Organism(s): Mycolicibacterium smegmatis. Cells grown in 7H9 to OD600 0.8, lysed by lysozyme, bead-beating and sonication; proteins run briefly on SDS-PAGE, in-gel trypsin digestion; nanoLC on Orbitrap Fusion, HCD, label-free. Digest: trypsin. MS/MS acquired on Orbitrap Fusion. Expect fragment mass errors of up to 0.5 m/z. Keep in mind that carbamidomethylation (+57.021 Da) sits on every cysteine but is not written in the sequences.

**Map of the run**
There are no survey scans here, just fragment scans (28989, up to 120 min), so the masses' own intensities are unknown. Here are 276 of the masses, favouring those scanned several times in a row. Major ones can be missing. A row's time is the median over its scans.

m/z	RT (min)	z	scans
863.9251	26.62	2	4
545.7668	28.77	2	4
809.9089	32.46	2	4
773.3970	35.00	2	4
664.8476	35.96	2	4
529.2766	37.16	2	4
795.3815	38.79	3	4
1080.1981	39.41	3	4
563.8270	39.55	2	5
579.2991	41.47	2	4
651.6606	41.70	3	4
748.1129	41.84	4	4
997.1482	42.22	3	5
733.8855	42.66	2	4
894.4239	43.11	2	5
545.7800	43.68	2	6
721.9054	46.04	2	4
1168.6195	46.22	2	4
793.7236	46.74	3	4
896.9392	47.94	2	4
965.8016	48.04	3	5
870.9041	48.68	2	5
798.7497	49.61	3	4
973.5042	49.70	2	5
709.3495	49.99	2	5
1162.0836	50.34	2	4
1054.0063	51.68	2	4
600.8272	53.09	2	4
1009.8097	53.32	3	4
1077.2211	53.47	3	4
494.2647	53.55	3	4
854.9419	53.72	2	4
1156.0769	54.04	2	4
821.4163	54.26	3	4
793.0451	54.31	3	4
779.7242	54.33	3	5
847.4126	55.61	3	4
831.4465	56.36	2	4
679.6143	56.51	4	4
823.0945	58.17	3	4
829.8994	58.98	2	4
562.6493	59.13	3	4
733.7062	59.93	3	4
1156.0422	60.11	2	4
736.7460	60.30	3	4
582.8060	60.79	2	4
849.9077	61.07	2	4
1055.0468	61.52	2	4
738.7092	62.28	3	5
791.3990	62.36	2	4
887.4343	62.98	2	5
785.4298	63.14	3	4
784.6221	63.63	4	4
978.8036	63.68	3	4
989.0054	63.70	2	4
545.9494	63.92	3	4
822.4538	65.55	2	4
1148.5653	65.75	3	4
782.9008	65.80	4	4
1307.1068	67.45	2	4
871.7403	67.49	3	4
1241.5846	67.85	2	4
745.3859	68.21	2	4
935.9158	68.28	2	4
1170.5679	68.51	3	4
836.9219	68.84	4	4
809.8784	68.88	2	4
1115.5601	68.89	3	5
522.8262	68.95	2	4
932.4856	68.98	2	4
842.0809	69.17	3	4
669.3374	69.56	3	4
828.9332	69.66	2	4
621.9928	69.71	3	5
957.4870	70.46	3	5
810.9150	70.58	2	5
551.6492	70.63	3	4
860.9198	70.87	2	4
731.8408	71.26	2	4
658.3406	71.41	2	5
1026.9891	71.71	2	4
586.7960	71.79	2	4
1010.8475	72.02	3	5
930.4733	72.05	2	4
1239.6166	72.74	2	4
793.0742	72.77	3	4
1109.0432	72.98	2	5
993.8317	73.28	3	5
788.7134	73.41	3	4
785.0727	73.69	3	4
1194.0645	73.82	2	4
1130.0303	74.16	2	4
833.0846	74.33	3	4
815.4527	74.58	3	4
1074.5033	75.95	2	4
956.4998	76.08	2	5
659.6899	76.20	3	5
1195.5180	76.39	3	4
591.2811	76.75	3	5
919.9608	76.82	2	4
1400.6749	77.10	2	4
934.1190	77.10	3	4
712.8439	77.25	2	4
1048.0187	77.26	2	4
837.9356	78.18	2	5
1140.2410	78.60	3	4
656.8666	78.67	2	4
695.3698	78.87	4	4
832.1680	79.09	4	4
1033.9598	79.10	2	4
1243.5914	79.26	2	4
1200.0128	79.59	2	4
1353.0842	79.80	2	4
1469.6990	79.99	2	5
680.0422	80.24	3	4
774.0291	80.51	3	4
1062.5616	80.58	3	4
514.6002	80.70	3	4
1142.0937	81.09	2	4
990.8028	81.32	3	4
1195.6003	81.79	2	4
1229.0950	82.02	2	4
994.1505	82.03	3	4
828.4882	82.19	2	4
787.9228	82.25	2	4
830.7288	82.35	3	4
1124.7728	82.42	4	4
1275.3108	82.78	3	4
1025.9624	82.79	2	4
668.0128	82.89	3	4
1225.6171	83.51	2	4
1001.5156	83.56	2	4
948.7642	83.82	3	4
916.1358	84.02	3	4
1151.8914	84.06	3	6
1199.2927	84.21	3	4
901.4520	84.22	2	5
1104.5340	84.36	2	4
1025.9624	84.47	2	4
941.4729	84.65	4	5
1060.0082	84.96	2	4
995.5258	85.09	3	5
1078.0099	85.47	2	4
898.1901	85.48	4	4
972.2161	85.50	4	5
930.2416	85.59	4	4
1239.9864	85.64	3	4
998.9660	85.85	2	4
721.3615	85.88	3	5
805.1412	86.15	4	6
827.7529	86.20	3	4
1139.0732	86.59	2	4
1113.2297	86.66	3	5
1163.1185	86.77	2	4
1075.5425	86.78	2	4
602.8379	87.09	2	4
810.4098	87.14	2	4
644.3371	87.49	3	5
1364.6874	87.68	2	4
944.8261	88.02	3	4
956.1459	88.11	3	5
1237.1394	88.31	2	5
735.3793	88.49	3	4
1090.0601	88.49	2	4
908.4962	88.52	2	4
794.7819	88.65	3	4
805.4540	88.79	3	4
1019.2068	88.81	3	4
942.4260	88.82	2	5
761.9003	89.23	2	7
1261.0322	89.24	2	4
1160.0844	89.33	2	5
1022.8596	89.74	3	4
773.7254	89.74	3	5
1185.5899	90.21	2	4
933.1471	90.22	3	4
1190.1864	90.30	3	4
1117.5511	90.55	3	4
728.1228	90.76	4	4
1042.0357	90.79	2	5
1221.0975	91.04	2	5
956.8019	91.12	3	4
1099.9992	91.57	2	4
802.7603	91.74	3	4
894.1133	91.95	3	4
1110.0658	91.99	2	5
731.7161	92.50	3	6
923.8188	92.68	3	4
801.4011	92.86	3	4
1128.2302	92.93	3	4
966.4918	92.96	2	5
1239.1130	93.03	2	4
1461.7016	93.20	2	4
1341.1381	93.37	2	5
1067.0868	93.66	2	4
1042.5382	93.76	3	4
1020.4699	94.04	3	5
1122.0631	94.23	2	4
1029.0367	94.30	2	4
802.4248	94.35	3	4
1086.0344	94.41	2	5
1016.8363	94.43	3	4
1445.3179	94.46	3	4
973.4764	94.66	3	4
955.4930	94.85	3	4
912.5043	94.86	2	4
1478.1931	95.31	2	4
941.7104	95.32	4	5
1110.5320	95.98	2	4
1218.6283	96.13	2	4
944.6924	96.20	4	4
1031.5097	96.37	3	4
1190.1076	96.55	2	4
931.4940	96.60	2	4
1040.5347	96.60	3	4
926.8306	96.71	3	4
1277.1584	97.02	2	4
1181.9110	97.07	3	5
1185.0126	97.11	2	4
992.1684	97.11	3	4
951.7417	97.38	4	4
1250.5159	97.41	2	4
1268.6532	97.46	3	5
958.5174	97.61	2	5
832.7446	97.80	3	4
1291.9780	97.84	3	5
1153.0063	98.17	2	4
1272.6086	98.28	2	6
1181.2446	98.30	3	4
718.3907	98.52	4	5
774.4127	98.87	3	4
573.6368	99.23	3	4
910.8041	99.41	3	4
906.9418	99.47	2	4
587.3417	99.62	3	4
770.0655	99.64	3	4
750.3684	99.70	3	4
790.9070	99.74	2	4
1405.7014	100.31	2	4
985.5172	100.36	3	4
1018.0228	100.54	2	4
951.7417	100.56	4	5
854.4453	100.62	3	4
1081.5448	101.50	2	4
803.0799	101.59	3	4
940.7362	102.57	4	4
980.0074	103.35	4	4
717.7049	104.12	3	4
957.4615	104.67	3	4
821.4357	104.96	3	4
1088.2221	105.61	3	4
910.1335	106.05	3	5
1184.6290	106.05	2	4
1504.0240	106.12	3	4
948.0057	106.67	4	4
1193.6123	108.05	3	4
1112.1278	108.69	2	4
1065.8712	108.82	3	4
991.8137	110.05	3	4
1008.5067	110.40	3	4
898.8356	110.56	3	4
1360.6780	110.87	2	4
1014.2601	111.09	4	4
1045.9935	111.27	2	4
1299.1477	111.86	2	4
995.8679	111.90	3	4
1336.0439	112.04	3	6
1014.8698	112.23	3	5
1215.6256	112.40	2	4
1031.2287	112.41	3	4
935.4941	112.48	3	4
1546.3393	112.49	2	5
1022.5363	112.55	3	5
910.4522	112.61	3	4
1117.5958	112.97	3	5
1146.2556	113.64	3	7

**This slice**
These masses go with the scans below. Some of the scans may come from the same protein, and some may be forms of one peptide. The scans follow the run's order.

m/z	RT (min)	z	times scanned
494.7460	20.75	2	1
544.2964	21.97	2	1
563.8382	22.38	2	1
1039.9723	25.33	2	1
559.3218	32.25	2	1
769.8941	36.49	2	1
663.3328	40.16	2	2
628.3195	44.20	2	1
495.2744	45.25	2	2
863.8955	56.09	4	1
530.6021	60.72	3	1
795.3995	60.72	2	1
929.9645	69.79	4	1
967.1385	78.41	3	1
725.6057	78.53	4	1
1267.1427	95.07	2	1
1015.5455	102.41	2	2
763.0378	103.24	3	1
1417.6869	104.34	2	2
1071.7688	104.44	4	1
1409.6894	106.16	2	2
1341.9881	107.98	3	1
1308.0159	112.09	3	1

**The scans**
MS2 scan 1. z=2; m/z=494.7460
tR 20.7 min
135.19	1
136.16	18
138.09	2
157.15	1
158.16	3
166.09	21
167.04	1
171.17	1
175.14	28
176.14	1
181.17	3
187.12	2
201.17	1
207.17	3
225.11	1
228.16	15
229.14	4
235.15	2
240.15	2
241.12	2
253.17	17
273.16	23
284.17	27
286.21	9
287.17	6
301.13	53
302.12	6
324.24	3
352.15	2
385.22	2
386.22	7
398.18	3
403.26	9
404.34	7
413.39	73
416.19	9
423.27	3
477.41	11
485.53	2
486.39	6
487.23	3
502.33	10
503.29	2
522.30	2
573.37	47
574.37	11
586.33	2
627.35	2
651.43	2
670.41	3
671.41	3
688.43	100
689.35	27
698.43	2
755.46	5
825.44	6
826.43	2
Peptide: YHDAVVER (0.99)
Peak assignments: 175.14 y1, 403.26 y3, 502.33 y4, 573.37 y5, 688.43 y6, 825.44 y7, 413.39 y7^2, 301.13 b2, 416.19 b3, 487.23 b4, 586.33 b5, 158.16 y1-NH3, 286.21 y2-H2O, 385.22 y3-H2O, 386.22 y3-NH3, 670.41 y6-H2O, 671.41 y6-NH3, 284.17 b2-NH3, 398.18 b3-H2O, 273.16 a2, 503.29 y4+i, 574.37 y5+i, 689.35 y6+i, 826.43 y7+i

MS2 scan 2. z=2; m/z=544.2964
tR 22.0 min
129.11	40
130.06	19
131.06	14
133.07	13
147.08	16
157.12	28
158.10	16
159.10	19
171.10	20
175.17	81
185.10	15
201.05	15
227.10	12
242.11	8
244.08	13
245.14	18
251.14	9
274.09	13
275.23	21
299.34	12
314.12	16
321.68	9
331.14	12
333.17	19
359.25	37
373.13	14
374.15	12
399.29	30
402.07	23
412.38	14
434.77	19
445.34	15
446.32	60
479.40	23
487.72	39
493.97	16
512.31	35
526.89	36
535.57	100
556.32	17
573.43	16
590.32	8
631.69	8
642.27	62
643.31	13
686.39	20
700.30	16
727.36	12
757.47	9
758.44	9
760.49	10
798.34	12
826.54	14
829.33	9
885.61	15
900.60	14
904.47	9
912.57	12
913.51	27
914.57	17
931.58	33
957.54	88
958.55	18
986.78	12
Peptide: IGAERDIASR (0.99)
Peak assignments: 175.17 y1, 333.17 y3, 446.32 y4, 359.25 y6^2, 487.72 y9^2, 171.10 b2, 242.11 b3, 642.27 b6, 826.54 b8, 913.51 b9, 157.12 y1-H2O, 244.08 y2-H2O, 245.14 y2-NH3, 535.57 precursor-H2O^2, 643.31 b6+i, 914.57 b9+i

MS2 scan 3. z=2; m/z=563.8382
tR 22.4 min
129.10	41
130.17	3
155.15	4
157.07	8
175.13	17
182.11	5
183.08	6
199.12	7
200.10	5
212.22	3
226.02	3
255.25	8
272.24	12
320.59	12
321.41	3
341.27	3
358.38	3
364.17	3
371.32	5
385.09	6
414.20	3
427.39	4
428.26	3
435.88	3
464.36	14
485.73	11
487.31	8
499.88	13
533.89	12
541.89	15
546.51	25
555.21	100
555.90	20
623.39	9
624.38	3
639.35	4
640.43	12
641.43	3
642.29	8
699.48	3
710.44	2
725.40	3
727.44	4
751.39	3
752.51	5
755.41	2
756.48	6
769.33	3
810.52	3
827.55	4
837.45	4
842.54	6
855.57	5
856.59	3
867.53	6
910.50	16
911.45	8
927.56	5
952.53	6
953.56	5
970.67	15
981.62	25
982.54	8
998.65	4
Peptide: KAGTEIRVPR (0.99)
Peak assignments: 175.13 y1, 272.24 y2, 371.32 y3, 640.43 y5, 320.59 y5^2, 927.56 y8, 464.36 y8^2, 998.65 y9, 499.88 y9^2, 358.38 b4, 487.31 b5, 756.48 b7, 855.57 b8, 952.53 b9, 157.07 y1-H2O, 255.25 y2-NH3, 623.39 y5-NH3, 751.39 y6-H2O, 752.51 y6-NH3, 910.50 y8-NH3, 981.62 y9-NH3, 182.11 b2-H2O, 183.08 b2-NH3, 341.27 b4-NH3, 837.45 b8-H2O, 827.55 a8, 555.21 precursor-H2O^2, 624.38 y5-NH3+i, 641.43 y5+i, 856.59 b8+i, 911.45 y8-NH3+i, 982.54 y9-NH3+i

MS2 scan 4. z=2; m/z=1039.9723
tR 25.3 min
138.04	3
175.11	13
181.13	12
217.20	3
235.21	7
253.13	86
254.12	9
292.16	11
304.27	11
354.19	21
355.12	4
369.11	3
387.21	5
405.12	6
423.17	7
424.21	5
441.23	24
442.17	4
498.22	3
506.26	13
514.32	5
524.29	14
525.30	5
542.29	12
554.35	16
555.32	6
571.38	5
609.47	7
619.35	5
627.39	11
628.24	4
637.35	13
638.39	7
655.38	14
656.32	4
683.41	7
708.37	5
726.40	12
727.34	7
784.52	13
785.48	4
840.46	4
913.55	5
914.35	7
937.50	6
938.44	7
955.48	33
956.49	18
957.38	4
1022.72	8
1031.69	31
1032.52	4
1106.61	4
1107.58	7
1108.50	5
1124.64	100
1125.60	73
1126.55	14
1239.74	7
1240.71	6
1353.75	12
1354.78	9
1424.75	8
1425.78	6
Peptide: HDTSTLANDPNETELHER (0.99)
Peak assignments: 175.11 y1, 304.27 y2, 554.35 y4, 683.41 y5, 784.52 y6, 913.55 y7, 1124.64 y9, 1239.74 y10, 1353.75 y11, 1424.75 y12, 253.13 b2, 354.19 b3, 542.29 b5, 655.38 b6, 726.40 b7, 840.46 b8, 955.48 b9, 1106.61 y9-H2O, 1107.58 y9-NH3, 235.21 b2-H2O, 524.29 b5-H2O, 637.35 b6-H2O, 708.37 b7-H2O, 937.50 b9-H2O, 938.44 b9-NH3, 514.32 a5, 627.39 a6, 441.23 y3 or b4, 355.12 b3+i, 555.32 y4+i, 638.39 b6-H2O+i, 656.32 b6+i, 727.34 b7+i, 785.48 y6+i, 956.49 b9+i, 1108.50 y9-NH3+i, 1125.60 y9+i, 1240.71 y10+i, 1354.78 y11+i, 1425.78 y12+i

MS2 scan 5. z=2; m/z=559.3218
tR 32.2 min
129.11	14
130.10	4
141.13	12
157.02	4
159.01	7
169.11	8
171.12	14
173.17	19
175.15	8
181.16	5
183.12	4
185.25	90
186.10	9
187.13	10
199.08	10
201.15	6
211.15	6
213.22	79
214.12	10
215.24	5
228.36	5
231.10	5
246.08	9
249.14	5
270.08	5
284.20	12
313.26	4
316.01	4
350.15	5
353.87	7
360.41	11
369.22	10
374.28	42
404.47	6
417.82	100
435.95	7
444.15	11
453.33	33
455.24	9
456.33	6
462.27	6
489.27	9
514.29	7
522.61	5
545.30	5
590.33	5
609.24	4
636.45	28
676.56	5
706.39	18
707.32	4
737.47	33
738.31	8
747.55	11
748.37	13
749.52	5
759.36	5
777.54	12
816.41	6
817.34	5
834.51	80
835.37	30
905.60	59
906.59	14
Peptide: LVAPTFDARK (0.99)
Peak assignments: 374.28 y3, 489.27 y4, 636.45 y5, 737.47 y6, 369.22 y6^2, 834.51 y7, 417.82 y7^2, 905.60 y8, 453.33 y8^2, 213.22 b2, 284.20 b3, 129.11 y1-H2O, 360.41 y6-H2O^2, 816.41 y7-H2O, 185.25 a2, 738.31 y6+i, 835.37 y7+i, 906.59 y8+i

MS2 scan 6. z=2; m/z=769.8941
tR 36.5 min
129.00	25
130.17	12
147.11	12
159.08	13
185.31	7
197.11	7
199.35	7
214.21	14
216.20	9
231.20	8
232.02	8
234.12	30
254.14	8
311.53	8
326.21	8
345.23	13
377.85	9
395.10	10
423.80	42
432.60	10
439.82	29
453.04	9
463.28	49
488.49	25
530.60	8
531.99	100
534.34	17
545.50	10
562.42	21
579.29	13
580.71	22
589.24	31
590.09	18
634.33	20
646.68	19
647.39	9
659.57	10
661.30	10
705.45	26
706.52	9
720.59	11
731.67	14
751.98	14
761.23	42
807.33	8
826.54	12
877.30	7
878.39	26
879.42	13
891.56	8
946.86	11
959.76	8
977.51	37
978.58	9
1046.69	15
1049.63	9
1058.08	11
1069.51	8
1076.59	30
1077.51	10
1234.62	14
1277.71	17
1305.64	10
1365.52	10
Peptide: GRYSDEVAVVTGASK (0.99)
Peak assignments: 147.11 y1, 234.12 y2, 463.28 y5, 562.42 y6, 661.30 y7, 214.21 b2, 579.29 b5, 807.33 b7, 878.39 b8, 439.82 b8^2, 977.51 b9, 1076.59 b10, 589.24 b11^2, 1234.62 b12, 1305.64 b13, 216.20 y2-H2O, 345.23 y4-NH3, 197.11 b2-NH3, 1277.71 a13, 761.23 precursor-H2O^2, 879.42 b8+i, 978.58 b9+i, 1077.51 b10+i

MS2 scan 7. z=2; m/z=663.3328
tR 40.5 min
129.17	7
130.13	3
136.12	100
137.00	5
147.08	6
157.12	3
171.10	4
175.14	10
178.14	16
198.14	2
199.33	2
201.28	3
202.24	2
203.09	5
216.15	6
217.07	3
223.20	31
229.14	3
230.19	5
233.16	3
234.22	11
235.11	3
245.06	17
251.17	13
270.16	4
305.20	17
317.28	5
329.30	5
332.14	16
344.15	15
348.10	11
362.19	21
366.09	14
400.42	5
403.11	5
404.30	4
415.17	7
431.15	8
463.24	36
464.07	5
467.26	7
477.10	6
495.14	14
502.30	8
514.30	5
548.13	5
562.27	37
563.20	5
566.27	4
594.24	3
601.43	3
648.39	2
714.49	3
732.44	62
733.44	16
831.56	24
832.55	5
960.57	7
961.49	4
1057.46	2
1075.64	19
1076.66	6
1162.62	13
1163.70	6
Compared with scan 6, this peptide measures about 213.12 Da lighter. Shared peaks include that scan's y1, y2, y5 and y6. Moved by the same mass: that scan's b5 to 366.09 (b3 here), b7 to 594.24 (b5 here).
Peptide: YSDEVAVVTGASK (0.99)
Peak assignments: 147.08 y1, 234.22 y2, 305.20 y3, 362.19 y4, 463.24 y5, 562.27 y6, 732.44 y8, 831.56 y9, 960.57 y10, 1075.64 y11, 1162.62 y12, 251.17 b2, 366.09 b3, 495.14 b4, 594.24 b5, 129.17 y1-H2O, 216.15 y2-H2O, 344.15 y4-H2O, 714.49 y8-H2O, 233.16 b2-H2O, 348.10 b3-H2O, 477.10 b4-H2O, 223.20 a2, 467.26 a4, 566.27 a5, 464.07 y5+i, 563.20 y6+i, 733.44 y8+i, 832.55 y9+i, 961.49 y10+i, 1076.66 y11+i, 1163.70 y12+i

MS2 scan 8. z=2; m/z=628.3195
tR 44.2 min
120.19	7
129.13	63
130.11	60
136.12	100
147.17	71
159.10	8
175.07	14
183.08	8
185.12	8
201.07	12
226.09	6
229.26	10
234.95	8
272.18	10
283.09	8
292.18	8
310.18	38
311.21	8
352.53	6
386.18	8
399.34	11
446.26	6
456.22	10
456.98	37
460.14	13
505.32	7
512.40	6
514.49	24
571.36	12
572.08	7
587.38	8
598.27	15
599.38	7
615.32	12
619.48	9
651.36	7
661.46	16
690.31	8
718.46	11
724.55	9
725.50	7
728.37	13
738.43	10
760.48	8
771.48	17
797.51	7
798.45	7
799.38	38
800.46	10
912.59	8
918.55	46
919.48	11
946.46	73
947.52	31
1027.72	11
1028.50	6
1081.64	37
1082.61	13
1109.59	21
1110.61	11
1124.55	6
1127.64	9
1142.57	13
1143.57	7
Peptide: LDDDRLAFYK (0.99)
Peak assignments: 147.17 y1, 310.18 y2, 797.51 y6, 399.34 y6^2, 912.59 y7, 456.98 y7^2, 514.49 y8^2, 1142.57 y9, 572.08 y9^2, 229.26 b2, 615.32 b5, 728.37 b6, 799.38 b7, 946.46 b8, 1109.59 b9, 129.13 y1-H2O, 292.18 y2-H2O, 505.32 y8-H2O^2, 1124.55 y9-H2O, 598.27 b5-NH3, 201.07 a2, 587.38 a5, 619.48 precursor-H2O^2, 120.19 imm. F, 136.12 imm. Y, 599.38 b5-NH3+i, 800.46 b7+i, 947.52 b8+i, 1110.61 b9+i, 1143.57 y9+i

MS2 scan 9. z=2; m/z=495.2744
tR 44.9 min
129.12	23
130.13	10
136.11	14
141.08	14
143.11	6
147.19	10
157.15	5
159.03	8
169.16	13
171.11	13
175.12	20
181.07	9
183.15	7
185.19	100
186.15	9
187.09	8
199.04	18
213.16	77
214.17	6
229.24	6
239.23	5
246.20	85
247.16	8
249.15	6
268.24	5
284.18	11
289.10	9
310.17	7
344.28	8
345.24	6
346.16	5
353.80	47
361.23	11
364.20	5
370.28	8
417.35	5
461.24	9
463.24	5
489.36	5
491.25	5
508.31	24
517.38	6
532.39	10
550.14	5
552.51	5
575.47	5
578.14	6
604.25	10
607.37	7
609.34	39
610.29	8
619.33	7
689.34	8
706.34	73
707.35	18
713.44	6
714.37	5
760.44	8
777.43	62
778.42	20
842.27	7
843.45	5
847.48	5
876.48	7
Relative to scan 5, this peptide measures about 128.09 Da lighter. The peaks in common include that scan's b2 and b3. Moved by the same mass: scan 5's y3 to 246.20 (y2 here), y4 to 361.23 (y3 here), y5 to 508.31 (y4 here), y6 to 609.34 (y5 here), y7 to 706.34 (y6 here).
Peptide: LVAPTFDAR (0.99)
Peak assignments: 175.12 y1, 246.20 y2, 361.23 y3, 508.31 y4, 609.34 y5, 706.34 y6, 353.80 y6^2, 777.43 y7, 876.48 y8, 213.16 b2, 284.18 b3, 157.15 y1-H2O, 229.24 y2-NH3, 344.28 y3-NH3, 491.25 y4-NH3, 689.34 y6-NH3, 760.44 y7-NH3, 185.19 a2, 610.29 y5+i, 707.35 y6+i, 778.42 y7+i

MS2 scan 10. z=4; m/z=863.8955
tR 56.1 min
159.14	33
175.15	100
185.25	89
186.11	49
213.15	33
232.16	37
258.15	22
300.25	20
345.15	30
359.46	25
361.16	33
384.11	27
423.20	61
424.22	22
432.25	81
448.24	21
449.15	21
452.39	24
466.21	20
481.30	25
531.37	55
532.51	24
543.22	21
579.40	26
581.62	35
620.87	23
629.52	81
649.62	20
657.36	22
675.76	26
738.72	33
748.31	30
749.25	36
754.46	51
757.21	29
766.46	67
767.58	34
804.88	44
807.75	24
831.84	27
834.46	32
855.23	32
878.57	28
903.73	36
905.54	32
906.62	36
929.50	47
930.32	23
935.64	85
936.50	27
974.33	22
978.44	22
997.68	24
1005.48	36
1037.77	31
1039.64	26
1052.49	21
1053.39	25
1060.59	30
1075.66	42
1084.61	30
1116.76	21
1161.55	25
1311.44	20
Peptide: WVHPSQVASTQGTGM(+15.99)GGM(+15.99)TSMQTMYHGNLLGR (0.95)
Peak assignments: 175.15 y1, 232.16 y2, 345.15 y3, 629.52 y6, 766.46 y7, 929.50 y8, 1060.59 y9, 1161.55 y10, 754.46 y13^2, 804.88 y14^2, 878.57 y15^2, 935.64 y17^2, 1037.77 y19^2, 1116.76 y21^2, 978.44 y28^3, 423.20 b3, 834.46 b7, 905.54 b8, 258.15 a2, 159.14 imm. W, 424.22 b3+i, 767.58 y7+i, 930.32 y8+i

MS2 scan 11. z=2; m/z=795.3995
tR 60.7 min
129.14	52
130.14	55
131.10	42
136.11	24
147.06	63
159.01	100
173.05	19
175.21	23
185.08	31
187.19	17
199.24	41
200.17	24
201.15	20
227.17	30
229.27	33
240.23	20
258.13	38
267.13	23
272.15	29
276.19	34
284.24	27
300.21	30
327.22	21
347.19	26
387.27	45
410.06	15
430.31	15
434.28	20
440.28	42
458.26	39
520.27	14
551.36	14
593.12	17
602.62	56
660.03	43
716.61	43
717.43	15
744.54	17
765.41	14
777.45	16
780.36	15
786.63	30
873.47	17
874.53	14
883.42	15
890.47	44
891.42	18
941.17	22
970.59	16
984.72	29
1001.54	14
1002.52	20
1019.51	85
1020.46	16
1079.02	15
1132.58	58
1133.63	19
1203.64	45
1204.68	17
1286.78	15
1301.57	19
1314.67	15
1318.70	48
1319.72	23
Peptide: SALDALENRWSAEK (0.99)
Peak assignments: 147.06 y1, 276.19 y2, 347.19 y3, 434.28 y4, 890.47 y7, 1019.51 y8, 1132.58 y9, 1203.64 y10, 602.62 y10^2, 1318.70 y11, 660.03 y11^2, 716.61 y12^2, 272.15 b3, 387.27 b4, 458.26 b5, 970.59 b9, 1314.67 b12, 129.14 y1-H2O, 130.14 y1-NH3, 258.13 y2-H2O, 873.47 y7-NH3, 1001.54 y8-H2O, 1002.52 y8-NH3, 440.28 b5-H2O, 430.31 a5, 786.63 precursor-H2O^2, 891.42 y7+i, 1020.46 y8+i, 1133.63 y9+i, 1204.68 y10+i, 1319.72 y11+i

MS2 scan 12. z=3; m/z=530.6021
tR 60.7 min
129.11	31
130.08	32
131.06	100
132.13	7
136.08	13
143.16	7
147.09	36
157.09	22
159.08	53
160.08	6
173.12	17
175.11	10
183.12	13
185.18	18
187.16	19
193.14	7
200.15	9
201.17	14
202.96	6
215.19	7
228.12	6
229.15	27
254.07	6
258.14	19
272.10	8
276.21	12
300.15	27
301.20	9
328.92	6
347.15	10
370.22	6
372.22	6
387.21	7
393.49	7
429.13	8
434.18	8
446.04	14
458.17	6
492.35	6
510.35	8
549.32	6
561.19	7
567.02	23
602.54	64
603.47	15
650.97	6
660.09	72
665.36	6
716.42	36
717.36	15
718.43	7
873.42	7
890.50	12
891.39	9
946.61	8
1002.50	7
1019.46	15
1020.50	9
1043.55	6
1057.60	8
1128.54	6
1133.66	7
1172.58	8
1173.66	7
Same neutral mass as scan 11, at another charge and at about the same time. Recurring here: scan 11's y2, y3, y4, y7, y8, y10^2, y11^2 and y12^2.
Peptide: SALDALENRWSAEK (0.99)
Peak assignments: 147.09 y1, 276.21 y2, 347.15 y3, 434.18 y4, 890.50 y7, 446.04 y7^2, 1019.46 y8, 510.35 y8^2, 567.02 y9^2, 602.54 y10^2, 660.09 y11^2, 716.42 y12^2, 272.10 b3, 387.21 b4, 458.17 b5, 129.11 y1-H2O, 130.08 y1-NH3, 258.14 y2-H2O, 873.42 y7-NH3, 1002.50 y8-NH3, 650.97 y11-H2O^2, 254.07 b3-H2O, 131.06 a2, 891.39 y7+i, 1020.50 y8+i

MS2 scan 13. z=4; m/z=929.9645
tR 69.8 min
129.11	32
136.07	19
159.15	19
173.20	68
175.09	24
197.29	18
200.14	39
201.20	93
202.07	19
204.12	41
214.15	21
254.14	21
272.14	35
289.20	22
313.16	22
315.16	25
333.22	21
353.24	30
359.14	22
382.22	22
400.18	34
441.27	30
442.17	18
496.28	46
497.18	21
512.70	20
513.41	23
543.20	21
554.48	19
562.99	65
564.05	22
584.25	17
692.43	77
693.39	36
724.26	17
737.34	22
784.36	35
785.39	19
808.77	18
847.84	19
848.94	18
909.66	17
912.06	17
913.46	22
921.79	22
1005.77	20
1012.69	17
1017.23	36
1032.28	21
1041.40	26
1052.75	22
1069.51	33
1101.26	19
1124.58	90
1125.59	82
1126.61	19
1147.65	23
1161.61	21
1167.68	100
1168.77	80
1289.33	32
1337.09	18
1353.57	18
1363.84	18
Relative to scan 4, the neutral mass is about 1637.90 Da heavier. Recurring here: scan 4's y1, y6, y7, y9 and y11.
Peptide: SLAQLGVGADDIAVISKHDTSTLANDPNETELHER (0.90)
Peak assignments: 175.09 y1, 441.27 y3, 784.36 y6, 913.46 y7, 1124.58 y9, 562.99 y9^2, 1353.57 y11, 1289.33 y23^2, 1017.23 y28^3, 201.20 b2, 272.14 b3, 400.18 b4, 513.41 b5, 254.14 b3-H2O, 382.22 b4-H2O, 496.28 b5-NH3, 173.20 a2, 785.39 y6+i

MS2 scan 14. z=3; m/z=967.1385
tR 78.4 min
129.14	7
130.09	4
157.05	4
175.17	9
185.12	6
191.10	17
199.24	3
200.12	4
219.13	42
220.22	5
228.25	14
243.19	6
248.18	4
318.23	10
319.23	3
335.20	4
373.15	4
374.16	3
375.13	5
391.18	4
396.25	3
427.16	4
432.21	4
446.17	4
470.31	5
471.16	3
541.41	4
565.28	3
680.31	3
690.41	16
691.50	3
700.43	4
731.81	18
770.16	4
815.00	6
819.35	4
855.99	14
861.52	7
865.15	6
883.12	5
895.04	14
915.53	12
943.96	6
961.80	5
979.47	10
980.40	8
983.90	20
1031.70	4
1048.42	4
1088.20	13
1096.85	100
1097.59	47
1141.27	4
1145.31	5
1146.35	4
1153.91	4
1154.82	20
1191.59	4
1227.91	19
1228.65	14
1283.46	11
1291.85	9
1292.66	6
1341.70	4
Peptide: AFVQFDPEHTVARPLPDSSDWEVTR (0.99)
Peak assignments: 175.17 y1, 375.13 y3, 690.41 y5, 979.47 y8, 1191.59 y10, 815.00 y14^2, 983.90 y17^2, 1096.85 y19^2, 1227.91 y21^2, 1291.85 y22^2, 219.13 b2, 318.23 b3, 191.10 a2, 691.50 y5+i, 980.40 y8+i

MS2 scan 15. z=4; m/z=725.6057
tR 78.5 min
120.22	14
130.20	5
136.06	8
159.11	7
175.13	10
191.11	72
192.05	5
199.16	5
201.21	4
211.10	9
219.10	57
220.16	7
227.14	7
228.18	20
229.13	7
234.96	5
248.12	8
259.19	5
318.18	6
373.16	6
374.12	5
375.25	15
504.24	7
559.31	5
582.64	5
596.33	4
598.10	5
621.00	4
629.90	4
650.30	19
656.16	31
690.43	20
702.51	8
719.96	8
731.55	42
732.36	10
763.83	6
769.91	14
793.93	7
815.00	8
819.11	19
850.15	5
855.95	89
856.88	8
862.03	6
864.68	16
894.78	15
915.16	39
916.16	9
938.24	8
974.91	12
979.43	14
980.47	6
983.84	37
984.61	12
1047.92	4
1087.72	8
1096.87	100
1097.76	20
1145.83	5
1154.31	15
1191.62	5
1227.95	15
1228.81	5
The same neutral mass as scan 14, in a different charge state and at about the same time. Recurring here: scan 14's y3, y5, y8, y10, y14^2, y17^2, y19^2 and y21^2.
Peptide: AFVQFDPEHTVARPLPDSSDWEVTR (0.99)
Peak assignments: 175.13 y1, 375.25 y3, 504.24 y4, 690.43 y5, 979.43 y8, 1191.62 y10, 596.33 y10^2, 815.00 y14^2, 864.68 y15^2, 915.16 y16^2, 983.84 y17^2, 656.16 y17^3, 1096.87 y19^2, 731.55 y19^3, 1154.31 y20^2, 769.91 y20^3, 1227.95 y21^2, 819.11 y21^3, 219.10 b2, 318.18 b3, 259.19 y2-NH3, 1087.72 y19-H2O^2, 191.11 a2, 894.78 y23^3 or b16-H2O^2, 120.22 imm. F, 159.11 imm. W, 980.47 y8+i

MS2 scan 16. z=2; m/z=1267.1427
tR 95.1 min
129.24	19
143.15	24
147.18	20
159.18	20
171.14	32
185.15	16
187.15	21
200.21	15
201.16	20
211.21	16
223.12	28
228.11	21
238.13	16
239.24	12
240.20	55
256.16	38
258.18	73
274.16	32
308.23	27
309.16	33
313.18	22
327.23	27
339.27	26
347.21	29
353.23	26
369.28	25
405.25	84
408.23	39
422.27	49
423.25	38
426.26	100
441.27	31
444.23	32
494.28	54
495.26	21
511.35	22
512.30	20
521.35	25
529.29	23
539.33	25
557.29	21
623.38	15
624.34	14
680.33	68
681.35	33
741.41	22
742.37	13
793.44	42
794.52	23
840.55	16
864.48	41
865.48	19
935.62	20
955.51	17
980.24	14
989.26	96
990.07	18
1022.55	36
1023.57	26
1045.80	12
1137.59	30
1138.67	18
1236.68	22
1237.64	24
Peptide: GISVSLPSAGGASGGVVDSAALGEFAEK (0.99)
Peak assignments: 147.18 y1, 347.21 y3, 494.28 y4, 623.38 y5, 680.33 y6, 793.44 y7, 864.48 y8, 935.62 y9, 1022.55 y10, 1137.59 y11, 1236.68 y12, 989.26 y22^2, 1045.80 y23^2, 171.14 b2, 258.18 b3, 444.23 b5, 557.29 b6, 741.41 b8, 240.20 b3-H2O, 339.27 b4-H2O, 426.26 b5-H2O, 539.33 b6-H2O, 143.15 a2, 529.29 a6, 495.26 y4+i, 681.35 y6+i, 742.37 b8+i, 865.48 y8+i, 1023.57 y10+i, 1138.67 y11+i

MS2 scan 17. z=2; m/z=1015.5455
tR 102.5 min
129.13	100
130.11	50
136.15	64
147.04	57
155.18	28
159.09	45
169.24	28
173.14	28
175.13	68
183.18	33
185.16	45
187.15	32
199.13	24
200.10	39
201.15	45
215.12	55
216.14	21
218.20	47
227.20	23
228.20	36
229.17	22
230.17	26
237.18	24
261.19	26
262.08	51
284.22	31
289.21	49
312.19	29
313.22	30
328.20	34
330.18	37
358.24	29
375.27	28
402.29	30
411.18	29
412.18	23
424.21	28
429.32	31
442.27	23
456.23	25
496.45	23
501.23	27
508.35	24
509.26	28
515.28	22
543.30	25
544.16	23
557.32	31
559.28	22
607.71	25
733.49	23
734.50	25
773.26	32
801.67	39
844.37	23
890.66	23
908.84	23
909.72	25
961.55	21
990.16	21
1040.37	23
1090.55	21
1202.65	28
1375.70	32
Peptide: VDLTGGLGDIKIDMAELAAK (0.99)
Peak assignments: 147.04 y1, 218.20 y2, 289.21 y3, 402.29 y4, 733.49 y7, 961.55 y9, 1202.65 y11, 773.26 y15^2, 801.67 y16^2, 908.84 y18^2, 215.12 b2, 328.20 b3, 429.32 b4, 543.30 b6, 129.13 y1-H2O, 200.10 y2-H2O, 201.15 y2-NH3, 411.18 b4-H2O, 187.15 a2, 515.28 a6

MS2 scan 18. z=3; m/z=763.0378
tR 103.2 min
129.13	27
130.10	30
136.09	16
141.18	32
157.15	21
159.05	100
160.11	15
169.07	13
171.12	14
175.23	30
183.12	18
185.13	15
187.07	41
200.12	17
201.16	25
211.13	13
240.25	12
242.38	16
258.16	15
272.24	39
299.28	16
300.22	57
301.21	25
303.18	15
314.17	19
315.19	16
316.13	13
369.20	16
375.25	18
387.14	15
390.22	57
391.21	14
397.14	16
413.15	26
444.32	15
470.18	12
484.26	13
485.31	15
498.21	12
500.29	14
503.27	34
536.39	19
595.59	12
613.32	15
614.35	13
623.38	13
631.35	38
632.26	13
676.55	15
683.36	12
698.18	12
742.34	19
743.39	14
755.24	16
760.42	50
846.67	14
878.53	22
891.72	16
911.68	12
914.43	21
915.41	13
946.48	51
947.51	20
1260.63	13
Peptide: LWLAEEGDIDAQWEQLSQR (0.99)
Peak assignments: 175.23 y1, 303.18 y2, 390.22 y3, 503.27 y4, 631.35 y5, 760.42 y6, 946.48 y7, 1260.63 y10, 300.22 b2, 413.15 b3, 484.26 b4, 613.32 b5, 742.34 b6, 914.43 b8, 157.15 y1-H2O, 485.31 y4-H2O, 272.24 a2, 159.05 imm. W, 391.21 y3+i, 632.26 y5+i, 915.41 b8+i, 947.51 y7+i

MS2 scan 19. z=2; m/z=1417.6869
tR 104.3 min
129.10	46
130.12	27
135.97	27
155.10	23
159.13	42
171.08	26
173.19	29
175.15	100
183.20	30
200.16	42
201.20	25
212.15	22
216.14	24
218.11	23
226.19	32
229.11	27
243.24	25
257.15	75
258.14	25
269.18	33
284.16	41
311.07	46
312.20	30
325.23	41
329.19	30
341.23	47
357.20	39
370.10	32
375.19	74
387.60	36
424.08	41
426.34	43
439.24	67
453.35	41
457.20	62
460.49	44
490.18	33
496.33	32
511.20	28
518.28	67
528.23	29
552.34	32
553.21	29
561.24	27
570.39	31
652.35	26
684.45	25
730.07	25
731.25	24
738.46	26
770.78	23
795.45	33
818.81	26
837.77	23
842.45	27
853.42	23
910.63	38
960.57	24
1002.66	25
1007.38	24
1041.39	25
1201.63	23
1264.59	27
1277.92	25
Peptide: TVGAQIPTGFDPTVWGISPDM(+15.99)ASSIDR (0.90)
Peak assignments: 175.15 y1, 490.18 y4, 795.45 y7, 910.63 y8, 1007.38 y9, 1264.59 y12, 329.19 b4, 457.20 b5, 570.39 b6, 183.20 b2-H2O, 439.24 b5-H2O, 552.34 b6-H2O, 173.19 a2, 159.13 imm. W

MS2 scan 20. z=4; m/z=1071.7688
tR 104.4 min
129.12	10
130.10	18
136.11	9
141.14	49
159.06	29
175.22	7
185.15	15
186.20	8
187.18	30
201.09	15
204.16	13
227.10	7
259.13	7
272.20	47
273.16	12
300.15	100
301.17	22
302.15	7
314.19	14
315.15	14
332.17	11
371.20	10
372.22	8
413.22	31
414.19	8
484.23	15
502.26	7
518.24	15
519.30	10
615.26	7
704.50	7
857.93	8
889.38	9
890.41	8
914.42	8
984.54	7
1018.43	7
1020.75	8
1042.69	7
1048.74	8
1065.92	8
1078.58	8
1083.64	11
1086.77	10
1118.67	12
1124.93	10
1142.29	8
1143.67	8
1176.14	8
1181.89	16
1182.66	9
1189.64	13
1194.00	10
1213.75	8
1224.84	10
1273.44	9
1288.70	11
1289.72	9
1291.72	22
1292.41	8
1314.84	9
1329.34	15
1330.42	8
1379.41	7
Relative to scan 18, this peptide measures about 1996.95 Da heavier. Recurring here: that scan's b2, b3, b4 and b8.
Peptide: LWLAEEGDIDAQWEQLSQRFEGTGHVVATQANWWQGK (0.99)
Peak assignments: 204.16 y2, 332.17 y3, 518.24 y4, 704.50 y5, 889.38 y7, 1189.64 y10, 1288.70 y11, 1194.00 y21^2, 1314.84 y23^2, 1379.41 y24^2, 1181.89 y31^3, 1224.84 y32^3, 1329.34 y35^3, 300.15 b2, 413.22 b3, 484.23 b4, 914.42 b8, 1213.75 b11, 1273.44 b21^2, 129.12 y1-H2O, 130.10 y1-NH3, 187.18 y2-NH3, 314.19 y3-H2O, 272.20 a2, 1086.77 y19^2 or y28^3, 159.06 imm. W, 414.19 b3+i, 1289.72 y11+i

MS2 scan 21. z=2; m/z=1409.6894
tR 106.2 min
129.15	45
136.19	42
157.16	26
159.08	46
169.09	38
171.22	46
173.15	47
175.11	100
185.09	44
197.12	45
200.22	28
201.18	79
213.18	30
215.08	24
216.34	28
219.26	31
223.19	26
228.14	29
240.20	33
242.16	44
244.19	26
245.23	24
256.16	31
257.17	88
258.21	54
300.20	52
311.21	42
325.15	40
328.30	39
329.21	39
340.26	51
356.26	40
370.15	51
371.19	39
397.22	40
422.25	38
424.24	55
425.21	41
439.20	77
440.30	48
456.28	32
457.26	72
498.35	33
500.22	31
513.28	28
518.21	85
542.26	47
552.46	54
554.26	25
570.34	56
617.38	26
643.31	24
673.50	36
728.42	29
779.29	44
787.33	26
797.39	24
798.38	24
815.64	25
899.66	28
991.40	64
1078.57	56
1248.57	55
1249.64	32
Relative to scan 19, the neutral mass is about 15.99 Da lighter. The peaks in common include scan 19's b5, b6 and y1. Shifted by that mass: scan 19's y7 to 779.29, y9 to 991.40, y12 to 1248.57.
Peptide: TVGAQIPTGFDPTVWGISPDMASSIDR (0.90)
Peak assignments: 175.11 y1, 779.29 y7, 991.40 y9, 1078.57 y10, 1248.57 y12, 201.18 b2, 457.26 b5, 570.34 b6, 157.16 y1-H2O, 311.21 b4-H2O, 173.15 a2, 797.39 a9, 159.08 imm. W, 1249.64 y12+i

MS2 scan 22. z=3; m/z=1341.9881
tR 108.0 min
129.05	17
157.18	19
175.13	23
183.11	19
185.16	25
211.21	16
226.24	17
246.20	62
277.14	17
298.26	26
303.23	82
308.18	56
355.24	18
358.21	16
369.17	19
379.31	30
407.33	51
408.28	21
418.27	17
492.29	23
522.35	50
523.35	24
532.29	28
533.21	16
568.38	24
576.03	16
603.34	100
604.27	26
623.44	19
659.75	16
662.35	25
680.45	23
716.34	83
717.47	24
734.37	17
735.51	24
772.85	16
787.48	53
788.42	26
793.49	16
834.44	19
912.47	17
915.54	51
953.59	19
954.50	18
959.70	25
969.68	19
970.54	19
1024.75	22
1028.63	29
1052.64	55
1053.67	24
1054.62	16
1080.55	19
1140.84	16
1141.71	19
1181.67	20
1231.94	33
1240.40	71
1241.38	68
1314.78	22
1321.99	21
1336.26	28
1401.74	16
Peptide: EFVDDGAIDPDHASPLLVSVFLDKDFTFVVSSEADAR (0.90)
Peak assignments: 175.13 y1, 246.20 y2, 834.44 y8, 1080.55 y10, 1181.67 y11, 1321.99 y24^2, 277.14 b2, 734.37 b7, 157.18 y1-H2O, 358.21 b3-H2O, 716.34 b7-H2O, 735.51 y7 or b14^2, 1336.26 precursor-H2O^3, 717.47 b7-H2O+i

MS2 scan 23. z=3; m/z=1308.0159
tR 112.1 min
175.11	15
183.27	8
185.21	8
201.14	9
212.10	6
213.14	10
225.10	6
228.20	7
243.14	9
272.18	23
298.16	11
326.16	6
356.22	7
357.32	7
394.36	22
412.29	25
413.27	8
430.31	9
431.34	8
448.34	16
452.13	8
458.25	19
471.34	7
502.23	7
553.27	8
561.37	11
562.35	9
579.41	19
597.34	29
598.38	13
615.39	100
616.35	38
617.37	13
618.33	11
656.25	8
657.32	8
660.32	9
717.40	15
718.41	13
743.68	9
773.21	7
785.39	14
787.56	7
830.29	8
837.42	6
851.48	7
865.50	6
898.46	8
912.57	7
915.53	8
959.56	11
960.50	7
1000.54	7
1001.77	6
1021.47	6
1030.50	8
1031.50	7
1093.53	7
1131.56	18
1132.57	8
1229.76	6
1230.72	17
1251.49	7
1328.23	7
Peptide: LVLNQLGLSDVVTTPEAATDAELIDLVTAELGSDWPR (0.90)
Peak assignments: 175.11 y1, 272.18 y2, 458.25 y3, 660.32 y5, 717.40 y6, 830.29 y7, 959.56 y8, 1030.50 y9, 1131.56 y10, 1230.72 y11, 1000.54 y18^2, 213.14 b2, 326.16 b3, 851.48 b8, 185.21 a2, 298.16 a3, 412.29 a4, 960.50 y8+i, 1132.57 y10+i

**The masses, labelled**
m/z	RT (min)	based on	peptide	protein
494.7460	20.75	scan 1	YHDAVVER	Fatty acid synthase (I7GCU8)
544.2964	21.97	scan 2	IGAERDIASR	Fatty acid synthase (I7GCU8)
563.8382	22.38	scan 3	KAGTEIRVPR	Fatty acid synthase (I7GCU8)
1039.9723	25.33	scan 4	HDTSTLANDPNETELHER	Fatty acid synthase (I7GCU8)
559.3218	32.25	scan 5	LVAPTFDARK	Fatty acid synthase (I7GCU8)
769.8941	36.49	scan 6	GRYSDEVAVVTGASK	Fatty acid synthase (I7GCU8)
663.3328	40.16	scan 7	YSDEVAVVTGASK	Fatty acid synthase (I7GCU8)
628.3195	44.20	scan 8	LDDDRLAFYK	Fatty acid synthase (I7GCU8)
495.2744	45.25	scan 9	LVAPTFDAR	Fatty acid synthase (I7GCU8)
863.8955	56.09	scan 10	WVHPSQVASTQGTGM(+15.99)GGM(+15.99)TSMQTMYHGNLLGR	Fatty acid synthase (I7GCU8)
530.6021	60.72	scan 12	SALDALENRWSAEK	Fatty acid synthase (I7GCU8)
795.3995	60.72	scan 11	SALDALENRWSAEK	Fatty acid synthase (I7GCU8)
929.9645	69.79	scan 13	SLAQLGVGADDIAVISKHDTSTLANDPNETELHER	Fatty acid synthase (I7GCU8)
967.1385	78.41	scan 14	AFVQFDPEHTVARPLPDSSDWEVTR	Fatty acid synthase (I7GCU8)
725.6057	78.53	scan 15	AFVQFDPEHTVARPLPDSSDWEVTR	Fatty acid synthase (I7GCU8)
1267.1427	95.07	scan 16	GISVSLPSAGGASGGVVDSAALGEFAEK	Fatty acid synthase (I7GCU8)
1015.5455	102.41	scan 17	VDLTGGLGDIKIDMAELAAK	Fatty acid synthase (I7GCU8)
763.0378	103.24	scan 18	LWLAEEGDIDAQWEQLSQR	Fatty acid synthase (I7GCU8)
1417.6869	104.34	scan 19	TVGAQIPTGFDPTVWGISPDM(+15.99)ASSIDR	Fatty acid synthase (I7GCU8)
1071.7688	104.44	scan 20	LWLAEEGDIDAQWEQLSQRFEGTGHVVATQANWWQGK	Fatty acid synthase (I7GCU8)
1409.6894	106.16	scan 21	TVGAQIPTGFDPTVWGISPDMASSIDR	Fatty acid synthase (I7GCU8)
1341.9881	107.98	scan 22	EFVDDGAIDPDHASPLLVSVFLDKDFTFVVSSEADAR	Fatty acid synthase (I7GCU8)
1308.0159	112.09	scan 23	LVLNQLGLSDVVTTPEAATDAELIDLVTAELGSDWPR	Fatty acid synthase (I7GCU8)

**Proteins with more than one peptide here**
- Scans 1, 2, 3, 4, 5, 6, 7, 8, 9, 10, 11, 12, 13, 14, 15, 16, 17, 18, 19, 20, 21, 22 and 23: 20 peptides of Fatty acid synthase (MSMEI_4637, I7GCU8). These scans cover residues 1965-1992, 2006-2052, 2070-2106, 2132-2146, 2171-2180, 2277-2286, 2311-2324, 2392-2411, 2530-2537, 2542-2613, 2620-2646, 2672-2703 and 2875-2909 of its 3089 residues.